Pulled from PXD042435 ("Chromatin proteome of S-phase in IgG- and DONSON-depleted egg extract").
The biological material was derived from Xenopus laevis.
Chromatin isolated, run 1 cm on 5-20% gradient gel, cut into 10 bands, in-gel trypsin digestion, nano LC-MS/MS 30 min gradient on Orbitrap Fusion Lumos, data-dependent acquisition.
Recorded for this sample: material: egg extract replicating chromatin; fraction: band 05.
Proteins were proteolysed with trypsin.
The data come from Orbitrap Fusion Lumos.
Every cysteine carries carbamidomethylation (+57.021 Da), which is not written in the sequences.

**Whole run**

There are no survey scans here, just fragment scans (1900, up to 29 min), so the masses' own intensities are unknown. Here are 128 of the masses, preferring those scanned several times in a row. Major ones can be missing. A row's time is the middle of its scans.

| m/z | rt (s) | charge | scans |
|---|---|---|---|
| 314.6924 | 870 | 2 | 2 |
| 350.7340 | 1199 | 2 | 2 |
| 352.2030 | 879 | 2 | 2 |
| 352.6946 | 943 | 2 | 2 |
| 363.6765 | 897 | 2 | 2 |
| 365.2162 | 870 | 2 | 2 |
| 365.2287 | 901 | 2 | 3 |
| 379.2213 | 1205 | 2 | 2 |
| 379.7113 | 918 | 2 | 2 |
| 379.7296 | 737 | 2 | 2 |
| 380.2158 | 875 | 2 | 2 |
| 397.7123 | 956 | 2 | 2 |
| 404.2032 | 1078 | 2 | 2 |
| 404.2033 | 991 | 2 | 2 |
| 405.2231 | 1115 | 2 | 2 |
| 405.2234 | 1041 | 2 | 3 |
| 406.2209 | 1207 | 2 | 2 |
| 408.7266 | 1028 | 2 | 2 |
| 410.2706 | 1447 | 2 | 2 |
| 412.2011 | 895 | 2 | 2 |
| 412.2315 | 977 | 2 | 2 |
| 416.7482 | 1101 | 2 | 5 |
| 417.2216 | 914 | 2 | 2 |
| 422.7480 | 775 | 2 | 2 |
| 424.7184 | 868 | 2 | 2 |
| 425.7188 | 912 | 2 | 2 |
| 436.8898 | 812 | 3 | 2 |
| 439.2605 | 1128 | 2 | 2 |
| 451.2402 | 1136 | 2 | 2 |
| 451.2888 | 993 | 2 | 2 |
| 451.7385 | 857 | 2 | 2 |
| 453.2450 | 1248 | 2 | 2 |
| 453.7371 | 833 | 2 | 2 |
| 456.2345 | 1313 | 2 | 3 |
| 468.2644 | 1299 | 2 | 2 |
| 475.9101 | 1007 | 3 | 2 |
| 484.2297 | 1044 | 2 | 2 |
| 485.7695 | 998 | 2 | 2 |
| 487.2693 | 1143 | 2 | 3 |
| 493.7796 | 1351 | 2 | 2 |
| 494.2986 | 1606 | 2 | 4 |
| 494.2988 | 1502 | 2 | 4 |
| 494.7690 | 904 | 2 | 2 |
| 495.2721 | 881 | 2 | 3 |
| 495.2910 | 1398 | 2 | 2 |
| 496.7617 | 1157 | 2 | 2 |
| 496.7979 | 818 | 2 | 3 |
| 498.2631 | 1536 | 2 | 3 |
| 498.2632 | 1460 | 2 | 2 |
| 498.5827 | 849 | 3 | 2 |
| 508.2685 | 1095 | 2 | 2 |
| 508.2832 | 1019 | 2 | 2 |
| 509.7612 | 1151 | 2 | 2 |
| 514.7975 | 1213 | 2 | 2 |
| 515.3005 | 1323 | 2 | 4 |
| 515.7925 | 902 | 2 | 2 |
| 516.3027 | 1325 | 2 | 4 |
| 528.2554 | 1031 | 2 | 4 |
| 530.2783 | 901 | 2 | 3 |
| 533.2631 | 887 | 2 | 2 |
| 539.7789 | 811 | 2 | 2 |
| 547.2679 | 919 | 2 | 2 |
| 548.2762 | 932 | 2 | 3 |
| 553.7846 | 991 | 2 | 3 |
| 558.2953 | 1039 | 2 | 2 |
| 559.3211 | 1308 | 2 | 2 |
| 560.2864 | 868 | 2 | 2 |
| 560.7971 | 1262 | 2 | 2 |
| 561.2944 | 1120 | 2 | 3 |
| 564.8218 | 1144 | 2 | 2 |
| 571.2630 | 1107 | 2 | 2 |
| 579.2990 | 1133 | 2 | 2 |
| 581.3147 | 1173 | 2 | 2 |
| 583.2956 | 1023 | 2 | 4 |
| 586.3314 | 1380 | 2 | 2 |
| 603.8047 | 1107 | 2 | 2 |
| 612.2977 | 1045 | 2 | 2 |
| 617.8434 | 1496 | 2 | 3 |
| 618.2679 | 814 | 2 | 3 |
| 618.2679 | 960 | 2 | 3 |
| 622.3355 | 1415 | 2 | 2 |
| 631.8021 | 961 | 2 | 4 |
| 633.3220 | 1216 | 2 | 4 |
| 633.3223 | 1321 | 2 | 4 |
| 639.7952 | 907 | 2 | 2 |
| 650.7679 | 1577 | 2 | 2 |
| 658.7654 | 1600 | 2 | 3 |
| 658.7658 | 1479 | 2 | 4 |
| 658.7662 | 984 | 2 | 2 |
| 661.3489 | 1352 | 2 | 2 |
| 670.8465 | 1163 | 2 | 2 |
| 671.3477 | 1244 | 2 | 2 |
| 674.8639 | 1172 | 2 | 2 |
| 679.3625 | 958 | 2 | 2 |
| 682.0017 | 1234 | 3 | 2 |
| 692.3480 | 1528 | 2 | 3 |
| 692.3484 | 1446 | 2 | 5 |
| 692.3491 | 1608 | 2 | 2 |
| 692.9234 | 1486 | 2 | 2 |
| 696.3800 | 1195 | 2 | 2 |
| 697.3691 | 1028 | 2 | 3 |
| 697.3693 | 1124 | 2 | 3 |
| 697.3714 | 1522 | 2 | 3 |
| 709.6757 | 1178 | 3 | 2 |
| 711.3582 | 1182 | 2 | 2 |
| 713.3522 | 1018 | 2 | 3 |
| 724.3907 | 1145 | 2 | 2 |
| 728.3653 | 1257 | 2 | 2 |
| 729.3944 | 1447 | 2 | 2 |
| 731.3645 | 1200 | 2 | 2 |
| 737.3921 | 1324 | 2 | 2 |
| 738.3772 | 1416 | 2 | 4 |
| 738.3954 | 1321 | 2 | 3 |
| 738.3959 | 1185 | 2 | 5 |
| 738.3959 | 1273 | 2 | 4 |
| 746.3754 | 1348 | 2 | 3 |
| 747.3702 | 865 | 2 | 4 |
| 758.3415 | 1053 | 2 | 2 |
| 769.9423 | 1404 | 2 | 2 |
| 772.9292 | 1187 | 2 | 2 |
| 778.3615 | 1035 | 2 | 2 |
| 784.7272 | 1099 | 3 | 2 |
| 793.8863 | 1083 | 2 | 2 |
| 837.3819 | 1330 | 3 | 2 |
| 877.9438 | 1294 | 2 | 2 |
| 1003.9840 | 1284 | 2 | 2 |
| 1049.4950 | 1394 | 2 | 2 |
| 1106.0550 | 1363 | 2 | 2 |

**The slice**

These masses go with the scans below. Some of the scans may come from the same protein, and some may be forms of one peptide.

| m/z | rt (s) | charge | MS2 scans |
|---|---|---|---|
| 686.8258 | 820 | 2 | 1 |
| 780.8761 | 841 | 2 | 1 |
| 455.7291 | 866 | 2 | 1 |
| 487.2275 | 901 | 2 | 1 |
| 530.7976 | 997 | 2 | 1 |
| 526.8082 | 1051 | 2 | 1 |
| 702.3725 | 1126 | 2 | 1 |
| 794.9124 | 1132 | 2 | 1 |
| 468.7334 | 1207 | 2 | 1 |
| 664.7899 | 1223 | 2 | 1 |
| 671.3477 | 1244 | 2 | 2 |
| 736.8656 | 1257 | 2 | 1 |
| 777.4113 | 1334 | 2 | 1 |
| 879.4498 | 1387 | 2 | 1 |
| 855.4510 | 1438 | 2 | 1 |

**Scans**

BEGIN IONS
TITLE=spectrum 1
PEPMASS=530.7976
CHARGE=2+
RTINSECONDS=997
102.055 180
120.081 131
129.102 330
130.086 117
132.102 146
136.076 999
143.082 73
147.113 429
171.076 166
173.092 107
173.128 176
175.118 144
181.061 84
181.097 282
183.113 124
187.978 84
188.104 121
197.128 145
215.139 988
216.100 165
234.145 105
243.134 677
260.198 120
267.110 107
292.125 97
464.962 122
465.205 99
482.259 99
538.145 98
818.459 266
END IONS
Annotation: -
Peptide call: no reliable match

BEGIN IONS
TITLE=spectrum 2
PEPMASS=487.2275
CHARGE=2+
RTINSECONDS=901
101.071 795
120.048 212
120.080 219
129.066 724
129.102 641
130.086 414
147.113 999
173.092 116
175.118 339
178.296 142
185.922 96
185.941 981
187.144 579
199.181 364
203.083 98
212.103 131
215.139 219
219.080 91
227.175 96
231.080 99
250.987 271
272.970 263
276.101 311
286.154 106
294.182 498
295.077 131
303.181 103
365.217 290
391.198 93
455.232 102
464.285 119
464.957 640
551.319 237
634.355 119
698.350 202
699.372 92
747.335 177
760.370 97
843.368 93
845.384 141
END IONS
Annotation:
y(1) +K	147.113
y(2) +F	294.182
y(3) +A	365.217
y(4) +V	464.285
y(5) +S	551.319
y(6) +M(ox)	698.350
y(7) +M(ox)	845.384
b(2) +GA	129.066
b(3) +M(ox)	276.101
y(1)-H2O	129.102
y(1)-NH3	130.086
y(6)-CH4SO	634.355
b(3)-CH4SO	212.103
a(2)	101.071
internal AM(ox)	219.080
internal M(ox)M(ox)	295.077
immonium F	120.080
Peptide call: GAM(ox)M(ox)SVAFK
Confidence: 0.99

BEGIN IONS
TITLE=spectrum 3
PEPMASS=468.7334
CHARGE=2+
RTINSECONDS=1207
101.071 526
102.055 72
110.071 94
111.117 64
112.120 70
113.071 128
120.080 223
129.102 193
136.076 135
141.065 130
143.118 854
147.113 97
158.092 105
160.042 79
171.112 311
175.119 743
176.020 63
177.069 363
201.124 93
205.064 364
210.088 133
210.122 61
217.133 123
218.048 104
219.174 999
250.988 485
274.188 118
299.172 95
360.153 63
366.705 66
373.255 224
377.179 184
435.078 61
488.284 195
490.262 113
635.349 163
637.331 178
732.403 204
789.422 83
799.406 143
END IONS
Annotation:
y(1) +R	175.119
y(2) +V	274.188
y(3) +V	373.255
y(4) +D	488.284
y(5) +F	635.349
y(6) +P	732.403
y(6)++	366.705
y(7) +G	789.422
b(2) +M(ox)G	205.064
y(1)-NH3	158.092
b(2)-CH4SO	141.065
a(2)	177.069
internal PFD	360.153
immonium F	120.080
Peptide call: M(ox)GPFDVVR
Confidence: 0.99

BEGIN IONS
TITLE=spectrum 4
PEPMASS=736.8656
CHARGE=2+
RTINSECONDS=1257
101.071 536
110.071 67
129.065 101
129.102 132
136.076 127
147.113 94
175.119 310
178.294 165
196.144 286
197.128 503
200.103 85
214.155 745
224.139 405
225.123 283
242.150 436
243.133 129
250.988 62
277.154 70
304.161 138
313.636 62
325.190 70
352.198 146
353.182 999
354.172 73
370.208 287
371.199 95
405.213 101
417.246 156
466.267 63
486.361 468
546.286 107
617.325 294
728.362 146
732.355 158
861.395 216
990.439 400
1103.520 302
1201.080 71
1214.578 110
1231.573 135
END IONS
Annotation:
y(1) +R	175.119
y(2) +E	304.161
y(3) +L	417.246
y(4) +E	546.286
y(5) +A	617.325
y(6) +D	732.355
y(7) +E	861.395
y(8) +E	990.439
y(9) +L	1103.520
y(10) +Q	1231.573
b(2) +QL	242.150
b(3) +Q	370.208
b(2)-H2O	224.139
b(2)-NH3	225.123
b(3)-H2O	352.198
b(3)-NH3	353.182
b(4)-NH3	466.267
a(1)	101.071
a(2)	214.155
internal LE	243.133
Peptide call: QLQLEEDAELER
Confidence: 0.99

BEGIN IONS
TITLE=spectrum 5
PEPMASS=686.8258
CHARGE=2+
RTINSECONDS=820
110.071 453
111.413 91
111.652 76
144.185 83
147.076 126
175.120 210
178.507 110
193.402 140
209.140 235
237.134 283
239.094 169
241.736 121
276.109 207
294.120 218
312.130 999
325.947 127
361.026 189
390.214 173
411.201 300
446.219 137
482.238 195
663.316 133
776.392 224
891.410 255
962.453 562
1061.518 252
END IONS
Annotation:
y(1) +R	175.120
y(3) +QS	390.214
y(6) +SAD	663.316
y(7) +L	776.392
y(8) +D	891.410
y(8)++	446.219
y(9) +A	962.453
y(10) +V	1061.518
b(3) +SSH	312.130
b(4) +V	411.201
b(5) +A	482.238
b(3)-H2O	294.120
a(2)	147.076
internal HV-CO	209.140
internal HV	237.134
immonium H	110.071
Peptide call: SSHVADLSADQSR
Confidence: 0.99

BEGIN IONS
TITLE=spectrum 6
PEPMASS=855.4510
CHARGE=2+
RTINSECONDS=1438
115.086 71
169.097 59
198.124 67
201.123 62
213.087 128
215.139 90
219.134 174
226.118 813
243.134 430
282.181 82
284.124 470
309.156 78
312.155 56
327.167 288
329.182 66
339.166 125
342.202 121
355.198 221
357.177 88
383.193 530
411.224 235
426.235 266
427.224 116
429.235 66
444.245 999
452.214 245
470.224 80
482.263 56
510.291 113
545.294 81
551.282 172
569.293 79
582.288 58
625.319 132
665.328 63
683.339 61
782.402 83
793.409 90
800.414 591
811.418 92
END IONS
Annotation:
y(2) +TV	219.134
y(4) +PQ	444.245
y(5) +T	545.294
y(8) +PAS	800.414
b(2) +LE	243.134
b(3) +V	342.202
b(6) +PDA	625.319
b(8) +VS	811.418
y(2)-H2O	201.123
y(3)-H2O	329.182
y(4)-H2O	426.235
y(8)-H2O	782.402
b(8)-H2O	793.409
a(2)	215.139
internal PA	169.097
internal PQ-CO	198.124
internal PD	213.087
internal PQ	226.118
internal PDA	284.124
internal TPQ-H2O	309.156
internal VPD	312.155
internal TPQ	327.167
internal SVPA	355.198
internal PAST	357.177
internal VPDA	383.193
internal PDAVS	470.224
internal PDAVSV	569.293
internal PASTPQ	582.288
Peptide call: LEVPDAVSVPASTPQTV
Confidence: 0.99

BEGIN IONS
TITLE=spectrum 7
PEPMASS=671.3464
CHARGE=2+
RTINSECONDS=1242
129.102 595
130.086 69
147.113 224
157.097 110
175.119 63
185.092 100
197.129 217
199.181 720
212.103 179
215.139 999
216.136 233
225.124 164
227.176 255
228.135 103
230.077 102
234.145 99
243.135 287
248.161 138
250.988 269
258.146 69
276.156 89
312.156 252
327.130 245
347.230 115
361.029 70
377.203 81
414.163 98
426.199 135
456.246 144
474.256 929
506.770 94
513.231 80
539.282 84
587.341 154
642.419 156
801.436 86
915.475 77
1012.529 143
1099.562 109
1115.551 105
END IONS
Annotation:
y(1) +K	147.113
y(2) +E	276.156
y(3) +T	377.203
y(4) +P	474.256
y(5) +I	587.341
y(7) +DV	801.436
y(8) +N	915.475
y(9) +P	1012.529
y(9)++	506.770
y(10) +S	1099.562
b(2) +EI	243.135
y(1)-H2O	129.102
y(1)-NH3	130.086
y(2)-H2O	258.146
y(4)-H2O	456.246
b(2)-H2O	225.124
b(3)-H2O	312.156
a(2)	215.139
internal SP-CO	157.097
internal SP	185.092
internal PN	212.103
internal ND	230.077
internal PND	327.130
internal SPND	414.163
internal PNDV	426.199
internal PNDVI	539.282
Peptide call: EISPNDVIPTEK
Confidence: 0.99

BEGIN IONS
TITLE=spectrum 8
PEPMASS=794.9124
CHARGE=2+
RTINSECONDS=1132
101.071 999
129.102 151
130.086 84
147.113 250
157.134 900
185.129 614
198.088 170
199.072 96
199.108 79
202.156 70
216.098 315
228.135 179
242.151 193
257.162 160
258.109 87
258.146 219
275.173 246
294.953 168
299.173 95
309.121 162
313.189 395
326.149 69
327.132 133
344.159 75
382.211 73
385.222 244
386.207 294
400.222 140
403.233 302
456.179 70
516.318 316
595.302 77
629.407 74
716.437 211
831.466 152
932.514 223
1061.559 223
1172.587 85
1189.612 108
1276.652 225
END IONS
Annotation:
y(1) +K	147.113
y(2) +Q	275.173
y(3) +Q	403.233
y(4) +L	516.318
y(5) +L	629.407
y(6) +S	716.437
y(7) +D	831.466
y(8) +T	932.514
y(9) +E	1061.559
y(10) +Q	1189.612
y(10)++	595.302
y(11) +S	1276.652
b(2) +AL	185.129
b(3) +Q	313.189
b(4) +S	400.222
y(1)-H2O	129.102
y(1)-NH3	130.086
y(2)-H2O	257.162
y(2)-NH3	258.146
y(3)-H2O	385.222
y(3)-NH3	386.207
y(10)-NH3	1172.587
b(4)-H2O	382.211
a(2)	157.134
internal QS-H2O	198.088
internal QS	216.098
internal LQ	242.151
internal QE	258.109
internal QSQ-H2O	326.149
internal QSQ	344.159
immonium Q	101.071
Peptide call: ALQSQETDSLLQQK
Confidence: 0.99

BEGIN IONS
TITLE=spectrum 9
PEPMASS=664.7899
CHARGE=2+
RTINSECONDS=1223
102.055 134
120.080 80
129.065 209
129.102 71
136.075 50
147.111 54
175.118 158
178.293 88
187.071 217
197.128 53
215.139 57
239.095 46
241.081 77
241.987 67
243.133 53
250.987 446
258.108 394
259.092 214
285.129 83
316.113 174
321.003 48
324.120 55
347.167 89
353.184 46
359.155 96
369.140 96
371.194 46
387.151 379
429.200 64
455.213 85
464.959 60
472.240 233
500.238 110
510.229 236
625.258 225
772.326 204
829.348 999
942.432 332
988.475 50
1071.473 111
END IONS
Annotation:
y(1) +R	175.118
y(3) +GD	347.167
y(4) +Y	510.229
y(5) +D	625.258
y(6) +F	772.326
y(7) +G	829.348
y(8) +L	942.432
y(9) +E	1071.473
b(2) +AG	129.065
b(3) +E	258.108
b(4) +E	387.151
b(5) +L	500.238
b(4)-H2O	369.140
a(4)	359.155
a(5)	472.240
internal GE	187.071
internal EL-CO	215.139
internal EE-H2O	241.081
internal EL	243.133
internal EE	259.092
internal GEE	316.113
internal GEEL	429.200
immonium E	102.055
immonium F	120.080
immonium Y	136.075
Peptide call: AGEELGFDYGDR
Confidence: 0.50
Not ruled out: AGEEIGFDYGDR - 0.50

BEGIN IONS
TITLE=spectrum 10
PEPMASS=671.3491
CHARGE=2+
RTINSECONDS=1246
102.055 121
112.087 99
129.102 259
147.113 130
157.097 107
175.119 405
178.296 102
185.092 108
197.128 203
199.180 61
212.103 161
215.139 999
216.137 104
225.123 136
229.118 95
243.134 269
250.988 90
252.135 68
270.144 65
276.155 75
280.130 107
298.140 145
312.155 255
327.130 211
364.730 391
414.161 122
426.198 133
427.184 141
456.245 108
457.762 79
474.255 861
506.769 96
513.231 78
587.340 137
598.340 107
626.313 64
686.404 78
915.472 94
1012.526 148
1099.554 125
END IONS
Same precursor as scan 7 and at about the same time. Recurring here: that scan's y(1), y(2), y(4), y(5), y(8), y(9), y(9)++ and y(10).
Annotation:
y(1) +K	147.113
y(2) +E	276.155
y(4) +PT	474.255
y(5) +I	587.340
y(6) +V	686.404
y(8) +ND	915.472
y(9) +P	1012.526
y(9)++	506.769
y(10) +S	1099.554
b(2) +EI	243.134
y(1)-H2O	129.102
y(4)-H2O	456.245
b(2)-H2O	225.123
b(3)-H2O	312.155
a(1)	102.055
a(2)	215.139
internal SP-CO	157.097
internal SP	185.092
internal PN	212.103
internal PND	327.130
internal SPND	414.161
internal PNDV	426.198
Peptide call: EISPNDVIPTEK
Confidence: 0.99

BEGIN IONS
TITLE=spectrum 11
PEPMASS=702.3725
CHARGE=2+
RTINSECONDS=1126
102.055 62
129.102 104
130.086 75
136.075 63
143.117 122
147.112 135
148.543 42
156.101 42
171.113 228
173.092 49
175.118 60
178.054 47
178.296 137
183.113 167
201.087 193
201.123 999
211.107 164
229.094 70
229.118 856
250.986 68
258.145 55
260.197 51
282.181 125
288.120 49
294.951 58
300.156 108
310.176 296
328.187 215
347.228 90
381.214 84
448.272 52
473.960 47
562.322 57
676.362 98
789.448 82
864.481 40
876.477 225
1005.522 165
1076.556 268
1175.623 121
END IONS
Annotation:
y(1) +K	147.112
y(2) +I	260.197
y(3) +S	347.228
y(4) +T	448.272
y(5) +N	562.322
y(6) +N	676.362
y(7) +L	789.448
y(8) +S	876.477
y(9) +E	1005.522
y(10) +A	1076.556
y(11) +V	1175.623
b(2) +EV	229.118
b(3) +V	328.187
y(1)-H2O	129.102
y(1)-NH3	130.086
b(2)-H2O	211.107
b(3)-H2O	310.176
b(4)-H2O	381.214
a(1)	102.055
a(2)	201.123
internal VA-CO	143.117
internal VA	171.113
internal AE-CO	173.092
internal AE	201.087
internal NN	229.094
internal AES	288.120
internal VAE	300.156
Peptide call: EVVAESLNNTSIK
Confidence: 0.99

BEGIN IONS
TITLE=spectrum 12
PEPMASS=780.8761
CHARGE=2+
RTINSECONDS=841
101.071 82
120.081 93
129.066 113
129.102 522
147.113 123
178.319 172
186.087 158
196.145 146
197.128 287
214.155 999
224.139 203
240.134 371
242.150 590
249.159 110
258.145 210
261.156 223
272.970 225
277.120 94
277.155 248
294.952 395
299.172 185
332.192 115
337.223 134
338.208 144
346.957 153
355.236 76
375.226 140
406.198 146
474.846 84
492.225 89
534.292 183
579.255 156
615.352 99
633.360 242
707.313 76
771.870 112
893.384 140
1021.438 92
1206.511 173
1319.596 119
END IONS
Annotation:
y(1) +K	147.113
y(2) +N	261.156
y(3) +A	332.192
y(4) +C	492.225
y(5) +S	579.255
y(6) +Q	707.313
y(8) +GE	893.384
y(9) +Q	1021.438
y(11) +GQ	1206.511
y(12) +I	1319.596
b(2) +QI	242.150
b(3) +I	355.236
y(1)-H2O	129.102
b(2)-H2O	224.139
b(3)-H2O	337.223
b(3)-NH3	338.208
a(1)	101.071
a(2)	214.155
prec-H2O++	771.870
internal GQ	186.087
internal IGQ	299.172
Peptide call: QIIGQQGEQSCANK
Confidence: 0.99

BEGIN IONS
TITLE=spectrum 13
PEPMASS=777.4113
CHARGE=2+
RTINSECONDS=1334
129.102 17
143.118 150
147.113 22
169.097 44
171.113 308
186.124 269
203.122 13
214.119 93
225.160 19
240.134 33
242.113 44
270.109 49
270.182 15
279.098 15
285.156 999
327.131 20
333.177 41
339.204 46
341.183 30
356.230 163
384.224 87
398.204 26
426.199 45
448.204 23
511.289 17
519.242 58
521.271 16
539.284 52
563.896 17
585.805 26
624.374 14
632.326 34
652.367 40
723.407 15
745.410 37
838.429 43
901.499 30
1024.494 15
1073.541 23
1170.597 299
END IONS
Annotation:
y(1) +K	147.113
y(3) +GE	333.177
y(4) +D	448.204
y(5) +A	519.242
y(6) +I	632.326
y(7) +L	745.410
y(9) +GV	901.499
y(11) +GD	1073.541
y(12) +P	1170.597
y(12)++	585.805
b(2) +AV	171.113
b(3) +N	285.156
b(4) +V	384.224
y(1)-H2O	129.102
b(6)-NH3	521.271
a(2)	143.118
a(4)	356.230
internal VN-CO	186.124
internal VN	214.119
internal PGD	270.109
internal GVL	270.182
internal PGDG	327.131
internal PGDGV	426.199
internal PGDGVL	539.284
Peptide call: AVNVPGDGVLIADGEK
Confidence: 0.99

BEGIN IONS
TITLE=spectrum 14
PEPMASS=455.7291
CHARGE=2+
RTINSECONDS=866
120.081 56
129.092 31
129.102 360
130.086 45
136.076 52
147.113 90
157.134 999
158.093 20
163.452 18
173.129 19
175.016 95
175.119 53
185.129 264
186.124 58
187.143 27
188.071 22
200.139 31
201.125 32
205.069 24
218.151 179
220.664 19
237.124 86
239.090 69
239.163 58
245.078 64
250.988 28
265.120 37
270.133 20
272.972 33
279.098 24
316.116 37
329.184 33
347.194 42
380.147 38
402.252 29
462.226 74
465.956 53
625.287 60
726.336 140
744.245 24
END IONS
Annotation:
y(1) +K	147.113
y(2) +A	218.151
y(3) +E	347.194
y(4) +D	462.226
y(5) +Y	625.287
y(6) +T	726.336
b(2) +AL	185.129
y(1)-H2O	129.102
y(1)-NH3	130.086
y(2)-H2O	200.139
y(2)-NH3	201.125
y(3)-H2O	329.184
a(2)	157.134
internal TY-CO	237.124
internal DE	245.078
internal TY	265.120
internal YD	279.098
internal DEA	316.116
internal TYD	380.147
immonium Y	136.076
Peptide call: ALTYDEAK
Confidence: 0.99

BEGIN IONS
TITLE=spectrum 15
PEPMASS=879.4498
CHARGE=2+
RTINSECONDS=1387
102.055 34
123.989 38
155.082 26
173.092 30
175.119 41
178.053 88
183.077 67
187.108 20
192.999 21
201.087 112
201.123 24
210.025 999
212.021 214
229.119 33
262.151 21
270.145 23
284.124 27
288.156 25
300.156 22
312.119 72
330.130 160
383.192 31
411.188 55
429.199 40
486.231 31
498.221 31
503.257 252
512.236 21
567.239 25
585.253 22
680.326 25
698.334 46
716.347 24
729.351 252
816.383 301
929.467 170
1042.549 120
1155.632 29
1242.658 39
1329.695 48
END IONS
Annotation:
y(1) +R	175.119
y(2) +S	262.151
y(5) +PGS	503.257
y(7) +PE	729.351
y(8) +S	816.383
y(9) +L	929.467
y(10) +L	1042.549
y(11) +L	1155.632
y(12) +S	1242.658
y(13) +S	1329.695
b(2) +EA	201.087
b(3) +E	330.130
b(4) +V	429.199
b(7) +SSL	716.347
y(5)-NH3	486.231
b(2)-H2O	183.077
b(3)-H2O	312.119
b(4)-H2O	411.188
b(5)-H2O	498.221
b(6)-H2O	585.253
b(7)-H2O	698.334
a(1)	102.055
a(2)	173.092
internal PG	155.082
internal VS	187.108
internal SL	201.123
internal EV	229.119
internal SSL-H2O	270.145
internal EPG	284.124
internal SSL	288.156
internal AEV	300.156
Peptide call: EAEVSSLLLSPEPGSSR
Confidence: 0.99

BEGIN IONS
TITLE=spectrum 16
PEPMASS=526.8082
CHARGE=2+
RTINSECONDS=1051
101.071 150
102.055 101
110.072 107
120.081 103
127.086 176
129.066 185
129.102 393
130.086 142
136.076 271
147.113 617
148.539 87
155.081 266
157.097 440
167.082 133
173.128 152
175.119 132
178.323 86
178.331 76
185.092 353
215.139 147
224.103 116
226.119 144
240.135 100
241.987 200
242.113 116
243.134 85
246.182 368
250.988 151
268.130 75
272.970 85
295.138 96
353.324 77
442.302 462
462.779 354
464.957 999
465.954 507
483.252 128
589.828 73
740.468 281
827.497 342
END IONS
Annotation:
y(1) +K	147.113
y(2) +V	246.182
y(4) +PV	442.302
y(7) +GLQ	740.468
y(8) +S	827.497
y(9)++ +P	462.779
b(2) +AG	129.066
b(3) +P	226.119
b(6) +SGL	483.252
y(1)-H2O	129.102
y(1)-NH3	130.086
b(4)-H2O	295.138
a(2)	101.071
internal GPS-H2O	224.103
internal GPS	242.113
Peptide call: AGPSGLQPVVK
Confidence: 0.98

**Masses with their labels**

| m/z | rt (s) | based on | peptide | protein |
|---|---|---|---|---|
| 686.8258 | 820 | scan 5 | SSHVADLSADQSR | ehmt2.L |
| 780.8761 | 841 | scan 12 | QIIGQQGEQSCANK | rfc1.L |
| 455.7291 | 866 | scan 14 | ALTYDEAK | rfc1.L |
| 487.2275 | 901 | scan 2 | GAM(ox)M(ox)SVAFK | rfc1.L |
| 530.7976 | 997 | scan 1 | unassigned | - |
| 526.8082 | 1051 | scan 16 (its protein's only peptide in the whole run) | AGPSGLQPVVK | F-box domain-containing protein (A0A974HSP7) (rests on one peptide) |
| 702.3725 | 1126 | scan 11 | EVVAESLNNTSIK | rfc1.L |
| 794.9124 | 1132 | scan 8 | ALQSQETDSLLQQK | ehmt2.L |
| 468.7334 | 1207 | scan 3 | M(ox)GPFDVVR | rfc1.L |
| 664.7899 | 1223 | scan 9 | AGEELGFDYGDR (I or L uncertain) | ehmt2.L |
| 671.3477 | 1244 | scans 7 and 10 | EISPNDVIPTEK | ehmt2.L |
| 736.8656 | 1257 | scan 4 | QLQLEEDAELER | rfc1.L |
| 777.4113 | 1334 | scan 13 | AVNVPGDGVLIADGEK | ehmt2.L |
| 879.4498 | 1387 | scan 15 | EAEVSSLLLSPEPGSSR | ehmt2.L |
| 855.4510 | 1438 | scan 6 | LEVPDAVSVPASTPQTV | ehmt2.L |

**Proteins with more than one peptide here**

- Scans 2, 3, 4, 11, 12 and 14: 6 peptides of Replication factor C subunit 1 (rfc1.L, A0A974DXM6). These scans cover residues 196-207, 590-603, 682-694, 775-783, 820-827 and 839-846 of its 1147 residues.
- Scans 5, 6, 7, 8, 9, 10, 13 and 15: 7 peptides of Histone-lysine N-methyltransferase EHMT2 isoform X1 (ehmt2.L, A0A8J0TJX1). These scans cover residues 48-59, 143-158, 180-209, 553-566, 1072-1083 and 1118-1134 of its 1134 residues.